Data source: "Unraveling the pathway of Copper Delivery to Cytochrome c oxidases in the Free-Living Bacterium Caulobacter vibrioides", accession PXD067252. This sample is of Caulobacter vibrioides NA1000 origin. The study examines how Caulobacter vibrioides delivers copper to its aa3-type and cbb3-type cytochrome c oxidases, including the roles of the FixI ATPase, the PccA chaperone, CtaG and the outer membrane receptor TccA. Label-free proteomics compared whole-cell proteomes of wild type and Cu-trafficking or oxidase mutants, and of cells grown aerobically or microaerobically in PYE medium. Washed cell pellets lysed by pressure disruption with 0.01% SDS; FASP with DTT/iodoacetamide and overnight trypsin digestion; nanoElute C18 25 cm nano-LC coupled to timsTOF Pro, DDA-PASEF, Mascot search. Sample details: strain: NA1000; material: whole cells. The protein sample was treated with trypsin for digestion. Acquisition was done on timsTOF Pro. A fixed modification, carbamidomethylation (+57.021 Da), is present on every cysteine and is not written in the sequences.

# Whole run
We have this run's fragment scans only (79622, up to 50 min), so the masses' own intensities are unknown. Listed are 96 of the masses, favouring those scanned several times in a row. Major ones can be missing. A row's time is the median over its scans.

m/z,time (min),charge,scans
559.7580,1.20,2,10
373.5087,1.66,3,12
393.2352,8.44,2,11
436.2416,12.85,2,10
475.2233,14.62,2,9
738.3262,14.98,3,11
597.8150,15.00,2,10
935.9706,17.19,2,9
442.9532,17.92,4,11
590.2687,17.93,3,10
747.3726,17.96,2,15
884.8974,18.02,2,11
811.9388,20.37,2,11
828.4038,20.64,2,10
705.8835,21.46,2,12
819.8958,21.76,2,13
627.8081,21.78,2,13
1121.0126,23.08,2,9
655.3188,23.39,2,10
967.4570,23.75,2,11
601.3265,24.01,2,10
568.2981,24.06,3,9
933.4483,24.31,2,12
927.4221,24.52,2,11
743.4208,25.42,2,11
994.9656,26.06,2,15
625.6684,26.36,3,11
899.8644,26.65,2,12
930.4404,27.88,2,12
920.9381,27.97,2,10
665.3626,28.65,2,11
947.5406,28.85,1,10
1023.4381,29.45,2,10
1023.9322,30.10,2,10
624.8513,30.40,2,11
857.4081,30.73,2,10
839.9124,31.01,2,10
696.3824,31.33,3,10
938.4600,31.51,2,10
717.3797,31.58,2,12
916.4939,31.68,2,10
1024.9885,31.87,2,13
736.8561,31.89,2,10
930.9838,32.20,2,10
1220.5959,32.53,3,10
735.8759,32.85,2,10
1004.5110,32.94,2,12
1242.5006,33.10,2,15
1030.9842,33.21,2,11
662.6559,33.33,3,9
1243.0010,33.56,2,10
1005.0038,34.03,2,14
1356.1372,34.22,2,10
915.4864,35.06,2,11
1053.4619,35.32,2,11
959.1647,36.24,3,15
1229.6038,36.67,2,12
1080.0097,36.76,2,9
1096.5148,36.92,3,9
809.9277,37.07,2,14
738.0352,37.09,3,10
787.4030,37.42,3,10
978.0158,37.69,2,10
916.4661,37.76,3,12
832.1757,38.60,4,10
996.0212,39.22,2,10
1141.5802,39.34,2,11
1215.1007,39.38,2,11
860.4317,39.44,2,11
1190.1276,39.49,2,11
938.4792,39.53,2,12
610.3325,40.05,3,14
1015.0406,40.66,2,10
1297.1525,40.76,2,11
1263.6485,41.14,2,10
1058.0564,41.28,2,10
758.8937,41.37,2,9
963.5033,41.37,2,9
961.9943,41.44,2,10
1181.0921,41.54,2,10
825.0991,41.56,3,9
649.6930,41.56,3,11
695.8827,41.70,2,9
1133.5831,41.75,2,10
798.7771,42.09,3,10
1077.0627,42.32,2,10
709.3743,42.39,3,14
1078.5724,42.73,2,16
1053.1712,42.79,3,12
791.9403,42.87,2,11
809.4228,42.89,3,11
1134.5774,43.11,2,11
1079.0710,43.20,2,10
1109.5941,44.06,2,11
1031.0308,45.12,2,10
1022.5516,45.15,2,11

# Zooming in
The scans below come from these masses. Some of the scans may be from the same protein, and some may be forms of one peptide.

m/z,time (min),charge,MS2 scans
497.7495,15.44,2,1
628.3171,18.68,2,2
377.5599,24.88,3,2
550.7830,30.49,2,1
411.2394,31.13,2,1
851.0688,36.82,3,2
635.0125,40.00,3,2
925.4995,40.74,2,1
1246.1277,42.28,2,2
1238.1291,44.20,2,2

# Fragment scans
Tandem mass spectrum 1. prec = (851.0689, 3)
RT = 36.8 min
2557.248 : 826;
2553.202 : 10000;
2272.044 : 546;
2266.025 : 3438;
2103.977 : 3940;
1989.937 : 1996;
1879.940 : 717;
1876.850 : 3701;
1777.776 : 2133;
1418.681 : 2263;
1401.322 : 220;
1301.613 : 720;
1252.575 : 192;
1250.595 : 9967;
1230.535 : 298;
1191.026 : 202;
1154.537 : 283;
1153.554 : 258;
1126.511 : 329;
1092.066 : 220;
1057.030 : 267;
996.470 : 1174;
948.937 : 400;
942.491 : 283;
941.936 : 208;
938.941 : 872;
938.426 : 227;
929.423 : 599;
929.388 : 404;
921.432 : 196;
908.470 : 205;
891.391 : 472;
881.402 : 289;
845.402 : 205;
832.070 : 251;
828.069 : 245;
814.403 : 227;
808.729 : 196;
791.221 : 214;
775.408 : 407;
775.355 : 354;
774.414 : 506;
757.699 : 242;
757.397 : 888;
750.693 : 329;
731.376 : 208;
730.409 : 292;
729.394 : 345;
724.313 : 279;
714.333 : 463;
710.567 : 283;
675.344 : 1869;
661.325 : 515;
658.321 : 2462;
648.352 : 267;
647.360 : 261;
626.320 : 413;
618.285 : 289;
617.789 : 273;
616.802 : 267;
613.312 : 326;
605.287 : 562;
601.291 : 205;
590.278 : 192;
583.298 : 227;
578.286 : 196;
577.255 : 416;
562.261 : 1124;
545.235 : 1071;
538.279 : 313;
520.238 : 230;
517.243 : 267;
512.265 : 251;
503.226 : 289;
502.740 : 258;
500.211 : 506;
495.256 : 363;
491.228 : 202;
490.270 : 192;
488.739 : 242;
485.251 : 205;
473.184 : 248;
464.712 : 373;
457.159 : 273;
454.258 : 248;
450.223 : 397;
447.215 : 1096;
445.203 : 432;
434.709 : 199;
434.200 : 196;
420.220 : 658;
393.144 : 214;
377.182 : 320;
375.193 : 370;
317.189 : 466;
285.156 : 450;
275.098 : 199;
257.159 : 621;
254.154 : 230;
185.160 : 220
Peptide matches:
  AGGVYNLVDDEPAPPQDVMEHAAR (99%)
From: Nucleoside-diphosphate-sugar epimerase (CCNA_01108, A0A0H3C7B7)
Ion assignments: 1250.595 y11 | 2103.977 y19 | 1876.850 y17 | 658.321 b7-NH3 | 1418.681 y13 | 1777.776 y16 | 1989.937 y18 | 675.344 b7 | 562.261 b6 | 545.235 b6-NH3 | 757.397 b8-NH3 | 938.941 y17(2+) | 1301.613 b13 | 257.159 a4 | 661.325 y12(2+) | 774.414 b8 | 317.189 y3 | 714.333 y6 | 285.156 b4 | 464.712 y8(2+) | 377.182 internal VYN | 457.159 internal DDEP | 616.802 y11-H2O(2+) | 1153.554 y10 | 454.258 y4 | 520.238 y9-NH3(2+) | 583.298 y5 | 845.402 precursor-NH3(3+) | 434.200 internal GVYN | 490.270 internal VYNL

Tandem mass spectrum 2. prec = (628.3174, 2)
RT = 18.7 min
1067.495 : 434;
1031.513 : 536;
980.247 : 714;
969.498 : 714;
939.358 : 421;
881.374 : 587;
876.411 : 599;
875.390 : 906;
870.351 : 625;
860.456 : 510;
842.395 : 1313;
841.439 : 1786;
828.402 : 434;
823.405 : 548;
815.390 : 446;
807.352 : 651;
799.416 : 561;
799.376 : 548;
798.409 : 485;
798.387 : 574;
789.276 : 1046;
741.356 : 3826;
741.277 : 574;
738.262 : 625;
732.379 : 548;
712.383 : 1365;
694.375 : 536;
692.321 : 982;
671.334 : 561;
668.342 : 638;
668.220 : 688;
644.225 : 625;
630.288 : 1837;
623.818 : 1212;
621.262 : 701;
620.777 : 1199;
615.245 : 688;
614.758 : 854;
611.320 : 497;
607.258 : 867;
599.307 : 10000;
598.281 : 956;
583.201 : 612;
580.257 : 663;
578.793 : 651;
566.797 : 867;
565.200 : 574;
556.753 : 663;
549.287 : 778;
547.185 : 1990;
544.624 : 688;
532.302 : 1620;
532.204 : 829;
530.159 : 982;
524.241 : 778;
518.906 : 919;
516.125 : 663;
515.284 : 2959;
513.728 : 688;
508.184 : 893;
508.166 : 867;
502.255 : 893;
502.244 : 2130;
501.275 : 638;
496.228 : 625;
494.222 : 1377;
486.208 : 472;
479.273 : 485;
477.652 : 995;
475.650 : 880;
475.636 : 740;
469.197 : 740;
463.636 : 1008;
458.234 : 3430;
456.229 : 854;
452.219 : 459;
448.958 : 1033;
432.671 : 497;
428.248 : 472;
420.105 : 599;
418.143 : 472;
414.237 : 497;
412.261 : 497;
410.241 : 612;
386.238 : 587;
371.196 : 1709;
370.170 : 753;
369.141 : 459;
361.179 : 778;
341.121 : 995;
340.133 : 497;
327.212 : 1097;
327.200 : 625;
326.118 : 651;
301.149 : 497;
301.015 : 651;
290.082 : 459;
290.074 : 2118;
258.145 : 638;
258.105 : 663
Peptide matches:
  DKGITPADPADR (90%)
From: Nucleoside-diphosphate-sugar epimerase (CCNA_01108, A0A0H3C7B7)
Ion assignments: 741.356 y7 | 458.234 y4 | 515.284 b5 | 842.395 y8 | 361.179 y3 | 386.238 a4 | 301.149 b3 | 414.237 b4 | 798.409 b8

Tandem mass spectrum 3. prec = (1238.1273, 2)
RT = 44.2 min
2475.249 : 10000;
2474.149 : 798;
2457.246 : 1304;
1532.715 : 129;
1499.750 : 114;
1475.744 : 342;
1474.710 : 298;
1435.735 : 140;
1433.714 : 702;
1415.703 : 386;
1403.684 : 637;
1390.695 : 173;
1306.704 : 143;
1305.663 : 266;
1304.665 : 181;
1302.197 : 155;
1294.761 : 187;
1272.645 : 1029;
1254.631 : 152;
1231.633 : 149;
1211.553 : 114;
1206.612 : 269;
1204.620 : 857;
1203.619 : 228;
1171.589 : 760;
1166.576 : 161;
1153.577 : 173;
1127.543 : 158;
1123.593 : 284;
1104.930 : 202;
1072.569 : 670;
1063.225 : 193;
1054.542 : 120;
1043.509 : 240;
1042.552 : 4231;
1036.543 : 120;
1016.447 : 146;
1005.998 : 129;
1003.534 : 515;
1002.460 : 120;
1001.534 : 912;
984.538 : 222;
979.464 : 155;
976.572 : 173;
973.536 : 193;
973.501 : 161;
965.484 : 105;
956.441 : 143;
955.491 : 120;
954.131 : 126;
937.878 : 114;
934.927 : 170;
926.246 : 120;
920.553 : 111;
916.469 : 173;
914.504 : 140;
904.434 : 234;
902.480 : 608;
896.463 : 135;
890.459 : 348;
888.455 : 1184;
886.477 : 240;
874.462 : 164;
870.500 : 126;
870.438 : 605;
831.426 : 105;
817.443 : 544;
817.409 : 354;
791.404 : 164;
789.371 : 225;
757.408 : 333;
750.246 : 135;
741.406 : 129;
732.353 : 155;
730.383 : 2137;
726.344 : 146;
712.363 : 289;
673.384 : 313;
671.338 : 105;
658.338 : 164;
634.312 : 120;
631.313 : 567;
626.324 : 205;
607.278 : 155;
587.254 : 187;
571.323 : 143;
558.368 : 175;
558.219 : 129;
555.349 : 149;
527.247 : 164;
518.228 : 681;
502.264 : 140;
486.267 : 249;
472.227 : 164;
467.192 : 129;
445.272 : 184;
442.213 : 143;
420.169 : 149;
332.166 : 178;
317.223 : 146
Peptide matches:
  MVTGELVSAIAMTEPGAGSDLQGIK (99%)
From: Acyl-[acyl-carrier-protein] dehydrogenase MbtN (CCNA_00077, A0A0H3C2N9)
Ion assignments: 2475.249 precursor | 1042.552 y11 | 730.383 b7 | 888.455 b9 | 1272.645 y13 | 1001.534 b10 | 1171.589 y12 | 1433.714 b14 | 518.228 b5 | 1072.569 b11 | 1403.684 y14 | 870.438 b9-H2O | 631.313 b6 | 817.443 y8 | 1415.703 b14-H2O | 817.409 b8 | 673.384 y6 | 1474.710 y15 | 712.363 b7-H2O | 1305.663 b13 M+1 | 1203.619 b12 | 973.536 a10 | 445.272 y4 | 1304.665 b13 | 332.166 b3 | 558.368 y5 | 1153.577 y12-H2O | 1254.631 y13-H2O | 317.223 y3 | 1054.542 b11-H2O

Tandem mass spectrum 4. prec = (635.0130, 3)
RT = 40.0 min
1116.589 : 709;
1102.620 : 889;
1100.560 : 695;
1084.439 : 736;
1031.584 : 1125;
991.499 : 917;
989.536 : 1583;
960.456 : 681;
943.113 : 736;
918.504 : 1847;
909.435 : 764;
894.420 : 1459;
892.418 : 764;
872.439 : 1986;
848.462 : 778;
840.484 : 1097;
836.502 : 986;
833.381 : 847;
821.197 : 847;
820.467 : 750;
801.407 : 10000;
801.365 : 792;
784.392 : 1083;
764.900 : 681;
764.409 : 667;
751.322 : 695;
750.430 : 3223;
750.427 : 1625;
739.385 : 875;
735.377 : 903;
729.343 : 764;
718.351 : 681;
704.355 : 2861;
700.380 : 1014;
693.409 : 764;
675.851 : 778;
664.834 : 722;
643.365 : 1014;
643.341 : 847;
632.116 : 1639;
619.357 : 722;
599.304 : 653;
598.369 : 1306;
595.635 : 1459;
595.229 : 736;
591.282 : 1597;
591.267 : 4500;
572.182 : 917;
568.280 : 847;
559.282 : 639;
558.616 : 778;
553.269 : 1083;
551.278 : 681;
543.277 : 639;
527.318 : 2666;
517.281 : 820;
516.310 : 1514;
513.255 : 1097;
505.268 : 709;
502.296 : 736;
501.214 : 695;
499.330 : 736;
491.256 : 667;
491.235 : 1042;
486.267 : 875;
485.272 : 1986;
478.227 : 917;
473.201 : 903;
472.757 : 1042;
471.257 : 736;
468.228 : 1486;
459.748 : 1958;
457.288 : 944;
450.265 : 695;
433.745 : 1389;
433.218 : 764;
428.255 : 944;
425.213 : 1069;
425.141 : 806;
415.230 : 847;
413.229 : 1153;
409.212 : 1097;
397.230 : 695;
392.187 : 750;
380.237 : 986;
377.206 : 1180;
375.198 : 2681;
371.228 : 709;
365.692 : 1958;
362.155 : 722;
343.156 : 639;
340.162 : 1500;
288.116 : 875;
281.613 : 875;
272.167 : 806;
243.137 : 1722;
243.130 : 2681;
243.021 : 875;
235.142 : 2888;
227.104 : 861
Peptide matches:
  YVIELGKDLAPLTDAER (99%)
From: Cysteine desulfurase subunit SufE (sufE, A0A0H3C7C1)
Ion assignments: 801.407 y7 | 591.267 y5 | 235.142 a2 | 704.355 y6 | 375.198 y3 | 872.439 y8 | 459.748 b8(2+) | 918.504 b8 | 1031.584 b9 | 784.392 y7-NH3 | 473.201 y4-NH3 | 1102.620 b10 | 643.341 y12(2+) | 505.268 b4 | 1100.560 y10 | 764.409 y14(2+)

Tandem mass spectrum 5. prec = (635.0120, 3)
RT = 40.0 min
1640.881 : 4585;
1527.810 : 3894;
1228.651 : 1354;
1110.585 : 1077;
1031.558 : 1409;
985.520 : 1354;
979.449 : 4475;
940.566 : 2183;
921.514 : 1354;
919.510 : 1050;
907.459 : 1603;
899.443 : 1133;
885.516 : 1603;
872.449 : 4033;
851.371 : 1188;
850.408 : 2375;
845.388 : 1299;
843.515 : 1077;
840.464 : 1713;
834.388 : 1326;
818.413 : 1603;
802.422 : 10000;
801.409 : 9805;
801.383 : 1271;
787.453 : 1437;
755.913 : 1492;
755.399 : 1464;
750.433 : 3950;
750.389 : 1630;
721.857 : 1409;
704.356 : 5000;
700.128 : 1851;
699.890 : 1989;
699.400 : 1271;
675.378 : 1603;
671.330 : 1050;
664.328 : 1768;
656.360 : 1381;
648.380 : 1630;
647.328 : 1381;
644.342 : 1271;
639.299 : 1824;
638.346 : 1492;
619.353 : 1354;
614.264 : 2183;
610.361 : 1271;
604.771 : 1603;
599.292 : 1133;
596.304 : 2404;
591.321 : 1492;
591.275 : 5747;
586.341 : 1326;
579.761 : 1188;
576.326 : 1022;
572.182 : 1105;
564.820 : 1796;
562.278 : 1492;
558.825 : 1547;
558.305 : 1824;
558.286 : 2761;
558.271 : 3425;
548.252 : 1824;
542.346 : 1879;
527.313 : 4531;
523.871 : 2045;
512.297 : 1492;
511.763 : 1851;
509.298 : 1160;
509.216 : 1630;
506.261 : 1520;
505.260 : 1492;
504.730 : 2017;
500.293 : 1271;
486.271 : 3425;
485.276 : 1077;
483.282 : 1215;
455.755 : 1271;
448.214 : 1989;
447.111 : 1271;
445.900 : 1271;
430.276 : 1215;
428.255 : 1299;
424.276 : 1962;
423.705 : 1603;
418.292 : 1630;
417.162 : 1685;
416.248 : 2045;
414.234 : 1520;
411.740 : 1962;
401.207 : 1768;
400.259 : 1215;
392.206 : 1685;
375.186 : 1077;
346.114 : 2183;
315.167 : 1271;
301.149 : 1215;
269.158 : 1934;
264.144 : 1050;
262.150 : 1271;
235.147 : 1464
Same precursor as scan 4 and at about the same time. Recurring here: scan 4's b4, y5, y6, y7 and y8.
Peptide matches:
  YVIELGKDLAPLTDAER (99%)
From: Cysteine desulfurase subunit SufE (sufE, A0A0H3C7C1)
Ion assignments: 801.409 y7 | 591.275 y5 | 704.356 y6 | 1640.881 y15 | 872.449 y8 | 1527.810 y14 | 699.890 y13(2+) | 401.207 y7(2+) | 392.206 y7-H2O(2+) | 417.162 internal TDAE | 675.378 b6 | 414.234 internal LGKD | 505.260 b4 | 591.321 b11-H2O(2+) | 755.913 b14-H2O(2+) | 235.147 a2 | 755.399 y14-H2O(2+) | 1031.558 b9 | 985.520 y9 | 1228.651 y11 | 301.149 internal GKD

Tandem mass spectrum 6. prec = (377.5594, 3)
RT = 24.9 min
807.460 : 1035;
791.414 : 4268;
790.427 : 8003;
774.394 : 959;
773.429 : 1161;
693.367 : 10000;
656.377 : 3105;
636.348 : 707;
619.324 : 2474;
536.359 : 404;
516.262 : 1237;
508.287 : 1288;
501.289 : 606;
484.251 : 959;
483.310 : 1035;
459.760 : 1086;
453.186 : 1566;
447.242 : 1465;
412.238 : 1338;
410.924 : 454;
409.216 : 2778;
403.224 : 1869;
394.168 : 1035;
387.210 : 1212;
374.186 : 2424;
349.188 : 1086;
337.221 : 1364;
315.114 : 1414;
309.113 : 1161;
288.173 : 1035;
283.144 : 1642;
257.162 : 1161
Peptide matches:
  IVKPGQVFSR (99%)
From: Nucleoside-diphosphate-sugar epimerase (CCNA_01108, A0A0H3C7B7)
Ion assignments: 693.367 y6 | 790.427 y7 | 409.216 y3 | 619.324 y5-NH3 | 508.287 y4 | 459.760 y8(2+) | 636.348 y5

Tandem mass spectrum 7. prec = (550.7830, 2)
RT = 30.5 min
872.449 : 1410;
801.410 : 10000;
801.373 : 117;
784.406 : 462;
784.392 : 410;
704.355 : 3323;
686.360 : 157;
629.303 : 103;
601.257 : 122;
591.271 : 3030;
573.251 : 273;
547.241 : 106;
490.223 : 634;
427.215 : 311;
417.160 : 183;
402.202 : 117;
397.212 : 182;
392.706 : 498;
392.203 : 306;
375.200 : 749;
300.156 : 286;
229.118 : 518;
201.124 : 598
Against scan 5, this peptide measures about 802.46 Da lighter. Shared peaks include that scan's y5, y6, y7 and y8.
Peptide matches:
  DLAPLTDAER (99%)
From: Cysteine desulfurase subunit SufE (sufE, A0A0H3C7C1)
Ion assignments: 801.410 y7 | 704.355 y6 | 591.271 y5 | 872.449 y8 | 375.200 y3 | 490.223 y4 | 201.124 a2 | 229.118 b2 | 784.392 y7-NH3 | 392.203 y7-H2O(2+) | 300.156 b3 | 417.160 internal TDAE | 397.212 b4

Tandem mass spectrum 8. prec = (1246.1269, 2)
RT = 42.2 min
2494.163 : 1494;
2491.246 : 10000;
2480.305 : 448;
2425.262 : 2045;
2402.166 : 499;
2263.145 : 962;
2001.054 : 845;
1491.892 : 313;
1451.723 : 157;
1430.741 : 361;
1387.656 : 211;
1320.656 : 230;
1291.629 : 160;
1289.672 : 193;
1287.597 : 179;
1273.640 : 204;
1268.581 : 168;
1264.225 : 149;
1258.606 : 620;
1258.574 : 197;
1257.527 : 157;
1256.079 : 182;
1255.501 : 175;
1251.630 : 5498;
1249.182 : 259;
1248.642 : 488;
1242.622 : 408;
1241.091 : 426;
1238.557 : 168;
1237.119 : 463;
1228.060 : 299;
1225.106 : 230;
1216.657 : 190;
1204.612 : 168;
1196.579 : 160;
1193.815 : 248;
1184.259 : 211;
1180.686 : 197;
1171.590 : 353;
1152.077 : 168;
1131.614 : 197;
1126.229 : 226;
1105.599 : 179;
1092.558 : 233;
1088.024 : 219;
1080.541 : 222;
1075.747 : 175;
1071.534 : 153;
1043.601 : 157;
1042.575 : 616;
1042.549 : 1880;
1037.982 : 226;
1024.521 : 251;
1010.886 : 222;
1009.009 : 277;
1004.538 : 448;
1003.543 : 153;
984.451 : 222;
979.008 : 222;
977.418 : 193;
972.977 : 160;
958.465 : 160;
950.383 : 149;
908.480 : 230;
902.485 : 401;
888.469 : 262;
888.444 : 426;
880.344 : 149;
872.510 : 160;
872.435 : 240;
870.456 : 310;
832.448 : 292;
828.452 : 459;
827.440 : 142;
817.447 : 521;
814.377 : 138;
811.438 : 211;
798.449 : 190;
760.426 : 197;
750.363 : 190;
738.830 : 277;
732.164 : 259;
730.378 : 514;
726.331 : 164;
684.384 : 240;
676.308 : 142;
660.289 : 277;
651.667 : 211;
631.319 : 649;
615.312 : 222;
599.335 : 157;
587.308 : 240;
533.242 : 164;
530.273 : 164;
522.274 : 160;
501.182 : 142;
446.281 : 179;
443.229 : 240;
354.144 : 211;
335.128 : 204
Relative to scan 3, this peptide measures about 16.00 Da heavier. The peaks in common include scan 3's b6, b7, b9, y8, y11 and y12. Moved by the same mass: that scan's b13 to 1320.656.
Peptide matches:
  MVTGELVSAIAM(ox)TEPGAGSDLQGIK (90%)
From: Acyl-[acyl-carrier-protein] dehydrogenase MbtN (CCNA_00077, A0A0H3C2N9)
Ion assignments: 2491.246 precursor | 1042.549 y11 | 631.319 b6 | 817.447 y8 | 730.378 b7 | 1237.119 precursor-H2O(2+) | 888.444 b9 | 1171.590 y12 | 870.456 b9-H2O | 888.469 y9 | 872.435 y18-H2O(2+) | 1320.656 b13 | 979.008 y20-NH3(2+) | 1080.541 y22(2+) | 760.426 y7 | 1071.534 y22-H2O(2+)

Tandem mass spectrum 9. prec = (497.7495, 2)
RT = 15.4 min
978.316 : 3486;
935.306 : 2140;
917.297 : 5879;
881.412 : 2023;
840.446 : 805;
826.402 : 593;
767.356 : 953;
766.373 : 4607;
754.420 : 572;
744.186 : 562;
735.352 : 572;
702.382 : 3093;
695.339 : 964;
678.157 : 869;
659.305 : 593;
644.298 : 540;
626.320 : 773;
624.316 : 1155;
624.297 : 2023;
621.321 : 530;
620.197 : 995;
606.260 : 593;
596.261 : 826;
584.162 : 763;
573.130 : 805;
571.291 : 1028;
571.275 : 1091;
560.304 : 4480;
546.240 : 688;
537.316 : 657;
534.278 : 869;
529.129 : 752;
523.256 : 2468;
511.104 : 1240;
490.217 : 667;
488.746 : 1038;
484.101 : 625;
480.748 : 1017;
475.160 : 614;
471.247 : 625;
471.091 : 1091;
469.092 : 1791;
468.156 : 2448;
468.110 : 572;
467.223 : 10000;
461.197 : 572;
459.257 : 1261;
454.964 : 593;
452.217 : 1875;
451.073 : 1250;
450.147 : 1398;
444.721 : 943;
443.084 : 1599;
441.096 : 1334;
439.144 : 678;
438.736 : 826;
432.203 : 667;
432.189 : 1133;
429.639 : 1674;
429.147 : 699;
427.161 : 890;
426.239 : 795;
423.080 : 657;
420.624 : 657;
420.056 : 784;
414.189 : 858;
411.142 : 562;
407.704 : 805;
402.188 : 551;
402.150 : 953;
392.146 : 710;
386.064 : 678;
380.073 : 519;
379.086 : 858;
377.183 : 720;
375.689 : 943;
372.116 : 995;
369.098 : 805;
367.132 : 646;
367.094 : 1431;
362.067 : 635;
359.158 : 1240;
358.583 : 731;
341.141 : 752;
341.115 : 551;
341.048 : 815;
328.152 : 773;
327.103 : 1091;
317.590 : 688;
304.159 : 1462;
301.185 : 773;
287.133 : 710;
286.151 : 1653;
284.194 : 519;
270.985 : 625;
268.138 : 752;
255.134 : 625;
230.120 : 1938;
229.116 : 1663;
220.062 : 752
Peptide matches:
  LDAATASM(ox)AK (90%)
From: Acyl-[acyl-carrier-protein] dehydrogenase MbtN (CCNA_00077, A0A0H3C2N9)
Ion assignments: 766.373 y8 | 560.304 y6-CH4SO | 702.382 y8-CH4SO | 523.256 y5 | 624.297 y6 | 881.412 y9 | 452.217 y4 | 229.116 b2 | 459.257 y5-CH4SO | 488.746 precursor-H2O(2+) | 695.339 y7 | 301.185 y3-CH4SO | 432.203 y9-H2O(2+)

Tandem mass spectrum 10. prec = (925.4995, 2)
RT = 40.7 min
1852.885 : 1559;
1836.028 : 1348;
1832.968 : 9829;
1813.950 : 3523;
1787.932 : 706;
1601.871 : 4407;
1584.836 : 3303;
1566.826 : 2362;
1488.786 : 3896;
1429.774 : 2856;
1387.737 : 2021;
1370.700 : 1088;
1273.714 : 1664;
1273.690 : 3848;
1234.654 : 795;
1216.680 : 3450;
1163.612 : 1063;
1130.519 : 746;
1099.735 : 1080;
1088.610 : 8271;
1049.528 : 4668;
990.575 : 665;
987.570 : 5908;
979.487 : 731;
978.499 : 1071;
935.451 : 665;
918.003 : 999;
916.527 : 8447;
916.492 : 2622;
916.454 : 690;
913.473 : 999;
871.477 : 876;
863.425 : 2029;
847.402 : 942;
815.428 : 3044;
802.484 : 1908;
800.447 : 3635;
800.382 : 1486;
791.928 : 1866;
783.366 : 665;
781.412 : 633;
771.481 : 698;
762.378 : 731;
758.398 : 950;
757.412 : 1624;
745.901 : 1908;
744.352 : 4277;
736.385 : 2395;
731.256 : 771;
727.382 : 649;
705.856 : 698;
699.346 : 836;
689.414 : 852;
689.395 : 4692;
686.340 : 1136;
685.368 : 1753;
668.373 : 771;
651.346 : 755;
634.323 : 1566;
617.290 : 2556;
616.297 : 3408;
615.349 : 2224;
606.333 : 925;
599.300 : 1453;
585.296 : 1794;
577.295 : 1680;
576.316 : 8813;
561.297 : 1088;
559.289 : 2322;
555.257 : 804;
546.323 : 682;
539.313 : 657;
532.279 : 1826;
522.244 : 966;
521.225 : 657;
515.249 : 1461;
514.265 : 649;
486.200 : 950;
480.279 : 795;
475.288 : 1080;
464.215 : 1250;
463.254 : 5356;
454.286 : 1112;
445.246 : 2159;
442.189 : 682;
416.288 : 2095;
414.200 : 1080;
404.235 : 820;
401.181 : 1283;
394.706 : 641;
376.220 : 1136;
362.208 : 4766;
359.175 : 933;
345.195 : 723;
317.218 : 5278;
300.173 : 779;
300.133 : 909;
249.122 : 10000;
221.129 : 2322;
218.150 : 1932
Peptide matches:
  TFITNGQTANLICVVAK (99%)
From: Acyl-[acyl-carrier-protein] dehydrogenase MbtN (CCNA_00077, A0A0H3C2N9)
Ion assignments: 249.122 b2 | 576.316 y5 | 916.527 y8 | 1088.610 y10 | 987.570 y9 | 463.254 b4 | 317.218 y3 | 362.208 b3 | 689.395 y6 | 1601.871 y15 | 1488.786 y14 | 1273.690 y12 | 1216.680 y11 | 1584.836 y15-NH3 | 916.492 precursor-H2O(2+) | 617.290 b6-NH3 | 736.385 y14-NH3(2+) | 221.129 a2 | 559.289 b5-H2O | 445.246 b4-H2O | 416.288 y4 | 863.425 b8 | 1387.737 y13 | 218.150 y2 | 802.484 y7 | 685.368 y13-H2O(2+) | 577.295 b5 | 634.323 b6 | 1370.700 y13-NH3 | 359.175 internal CVV | 762.378 b7 | 916.454 b9-H2O
Apparently also in the isolation window: LFTGPVAIAYGPDAVSAAK (2+, m/z 924.50): 376.220 y4 | 475.288 y5 | 546.323 y6 | 615.349 b6 | 758.398 y8 | 815.428 y9 | 1049.528 y11 | 1429.774 y15

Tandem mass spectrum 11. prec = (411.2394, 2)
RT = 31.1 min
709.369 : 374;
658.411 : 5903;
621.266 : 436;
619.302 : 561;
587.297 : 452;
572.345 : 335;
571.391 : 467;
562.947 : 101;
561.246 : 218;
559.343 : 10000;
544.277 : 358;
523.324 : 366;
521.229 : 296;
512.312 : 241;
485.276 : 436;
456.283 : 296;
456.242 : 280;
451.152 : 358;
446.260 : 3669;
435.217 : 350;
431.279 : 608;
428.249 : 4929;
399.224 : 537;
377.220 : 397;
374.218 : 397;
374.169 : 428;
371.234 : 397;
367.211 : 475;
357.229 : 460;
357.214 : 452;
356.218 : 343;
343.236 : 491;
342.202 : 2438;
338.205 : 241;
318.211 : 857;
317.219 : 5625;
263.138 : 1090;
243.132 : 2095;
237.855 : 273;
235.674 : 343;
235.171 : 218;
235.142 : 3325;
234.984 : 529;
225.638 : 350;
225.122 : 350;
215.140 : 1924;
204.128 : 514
Peptide matches:
  YVIELGK (90%)
From: Cysteine desulfurase subunit SufE (sufE, A0A0H3C7C1)
Ion assignments: 559.343 y5 | 658.411 y6 | 317.219 y3 | 428.249 y4-H2O | 446.260 y4 | 235.142 a2 | 342.202 internal VIE | 243.132 internal IE | 215.140 internal IE-CO | 263.138 b2 | 225.122 internal IE-H2O | 356.218 internal IEL | 338.205 internal IEL-H2O

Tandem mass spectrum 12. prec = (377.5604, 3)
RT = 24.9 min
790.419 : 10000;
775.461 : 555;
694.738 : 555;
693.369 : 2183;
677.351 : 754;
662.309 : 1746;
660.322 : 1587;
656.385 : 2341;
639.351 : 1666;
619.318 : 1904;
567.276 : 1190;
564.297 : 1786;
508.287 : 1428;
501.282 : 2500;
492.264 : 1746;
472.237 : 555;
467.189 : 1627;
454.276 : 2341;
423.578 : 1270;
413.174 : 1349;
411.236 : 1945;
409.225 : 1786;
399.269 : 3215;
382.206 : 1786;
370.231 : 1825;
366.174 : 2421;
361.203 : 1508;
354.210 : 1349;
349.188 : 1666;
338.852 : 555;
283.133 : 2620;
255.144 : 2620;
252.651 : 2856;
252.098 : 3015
Same precursor as scan 6 and at about the same time. Recurring here: that scan's y3, y4, y6 and y7.
Peptide matches:
  IVKPGQVFSR (90%)
From: Nucleoside-diphosphate-sugar epimerase (CCNA_01108, A0A0H3C7B7)
Ion assignments: 790.419 y7 | 693.369 y6 | 411.236 internal KPGQ | 619.318 y5-NH3 | 382.206 internal PGQV | 409.225 y3 | 508.287 y4

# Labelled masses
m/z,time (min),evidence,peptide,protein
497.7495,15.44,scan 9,LDAATASM(ox)AK,Acyl-[acyl-carrier-protein] dehydrogenase MbtN (A0A0H3C2N9)
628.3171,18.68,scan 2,DKGITPADPADR,Nucleoside-diphosphate-sugar epimerase (A0A0H3C7B7)
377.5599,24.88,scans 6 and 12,IVKPGQVFSR,Nucleoside-diphosphate-sugar epimerase (A0A0H3C7B7)
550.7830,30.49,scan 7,DLAPLTDAER,sufE
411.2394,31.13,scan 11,YVIELGK,sufE
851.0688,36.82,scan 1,AGGVYNLVDDEPAPPQDVMEHAAR,Nucleoside-diphosphate-sugar epimerase (A0A0H3C7B7)
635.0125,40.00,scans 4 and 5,YVIELGKDLAPLTDAER,sufE
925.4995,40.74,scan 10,TFITNGQTANLICVVAK,Acyl-[acyl-carrier-protein] dehydrogenase MbtN (A0A0H3C2N9)
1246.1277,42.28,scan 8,MVTGELVSAIAM(ox)TEPGAGSDLQGIK,Acyl-[acyl-carrier-protein] dehydrogenase MbtN (A0A0H3C2N9)
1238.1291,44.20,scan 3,MVTGELVSAIAMTEPGAGSDLQGIK,Acyl-[acyl-carrier-protein] dehydrogenase MbtN (A0A0H3C2N9)

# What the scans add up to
- Scans 1, 2, 6 and 12: 3 peptides of Nucleoside-diphosphate-sugar epimerase (CCNA_01108, A0A0H3C7B7). These scans cover residues 41-52, 174-183 and 202-225 of its 286 residues.
- Scans 3, 8, 9 and 10: 3 peptides of Acyl-[acyl-carrier-protein] dehydrogenase MbtN (CCNA_00077, A0A0H3C2N9). These scans cover residues 122-146, 163-179 and 325-334 of its 391 residues.
- Scans 4, 5, 7 and 11: 3 peptides of Cysteine desulfurase subunit SufE (sufE, A0A0H3C7C1). These scans cover residues 28-44 of its 141 residues.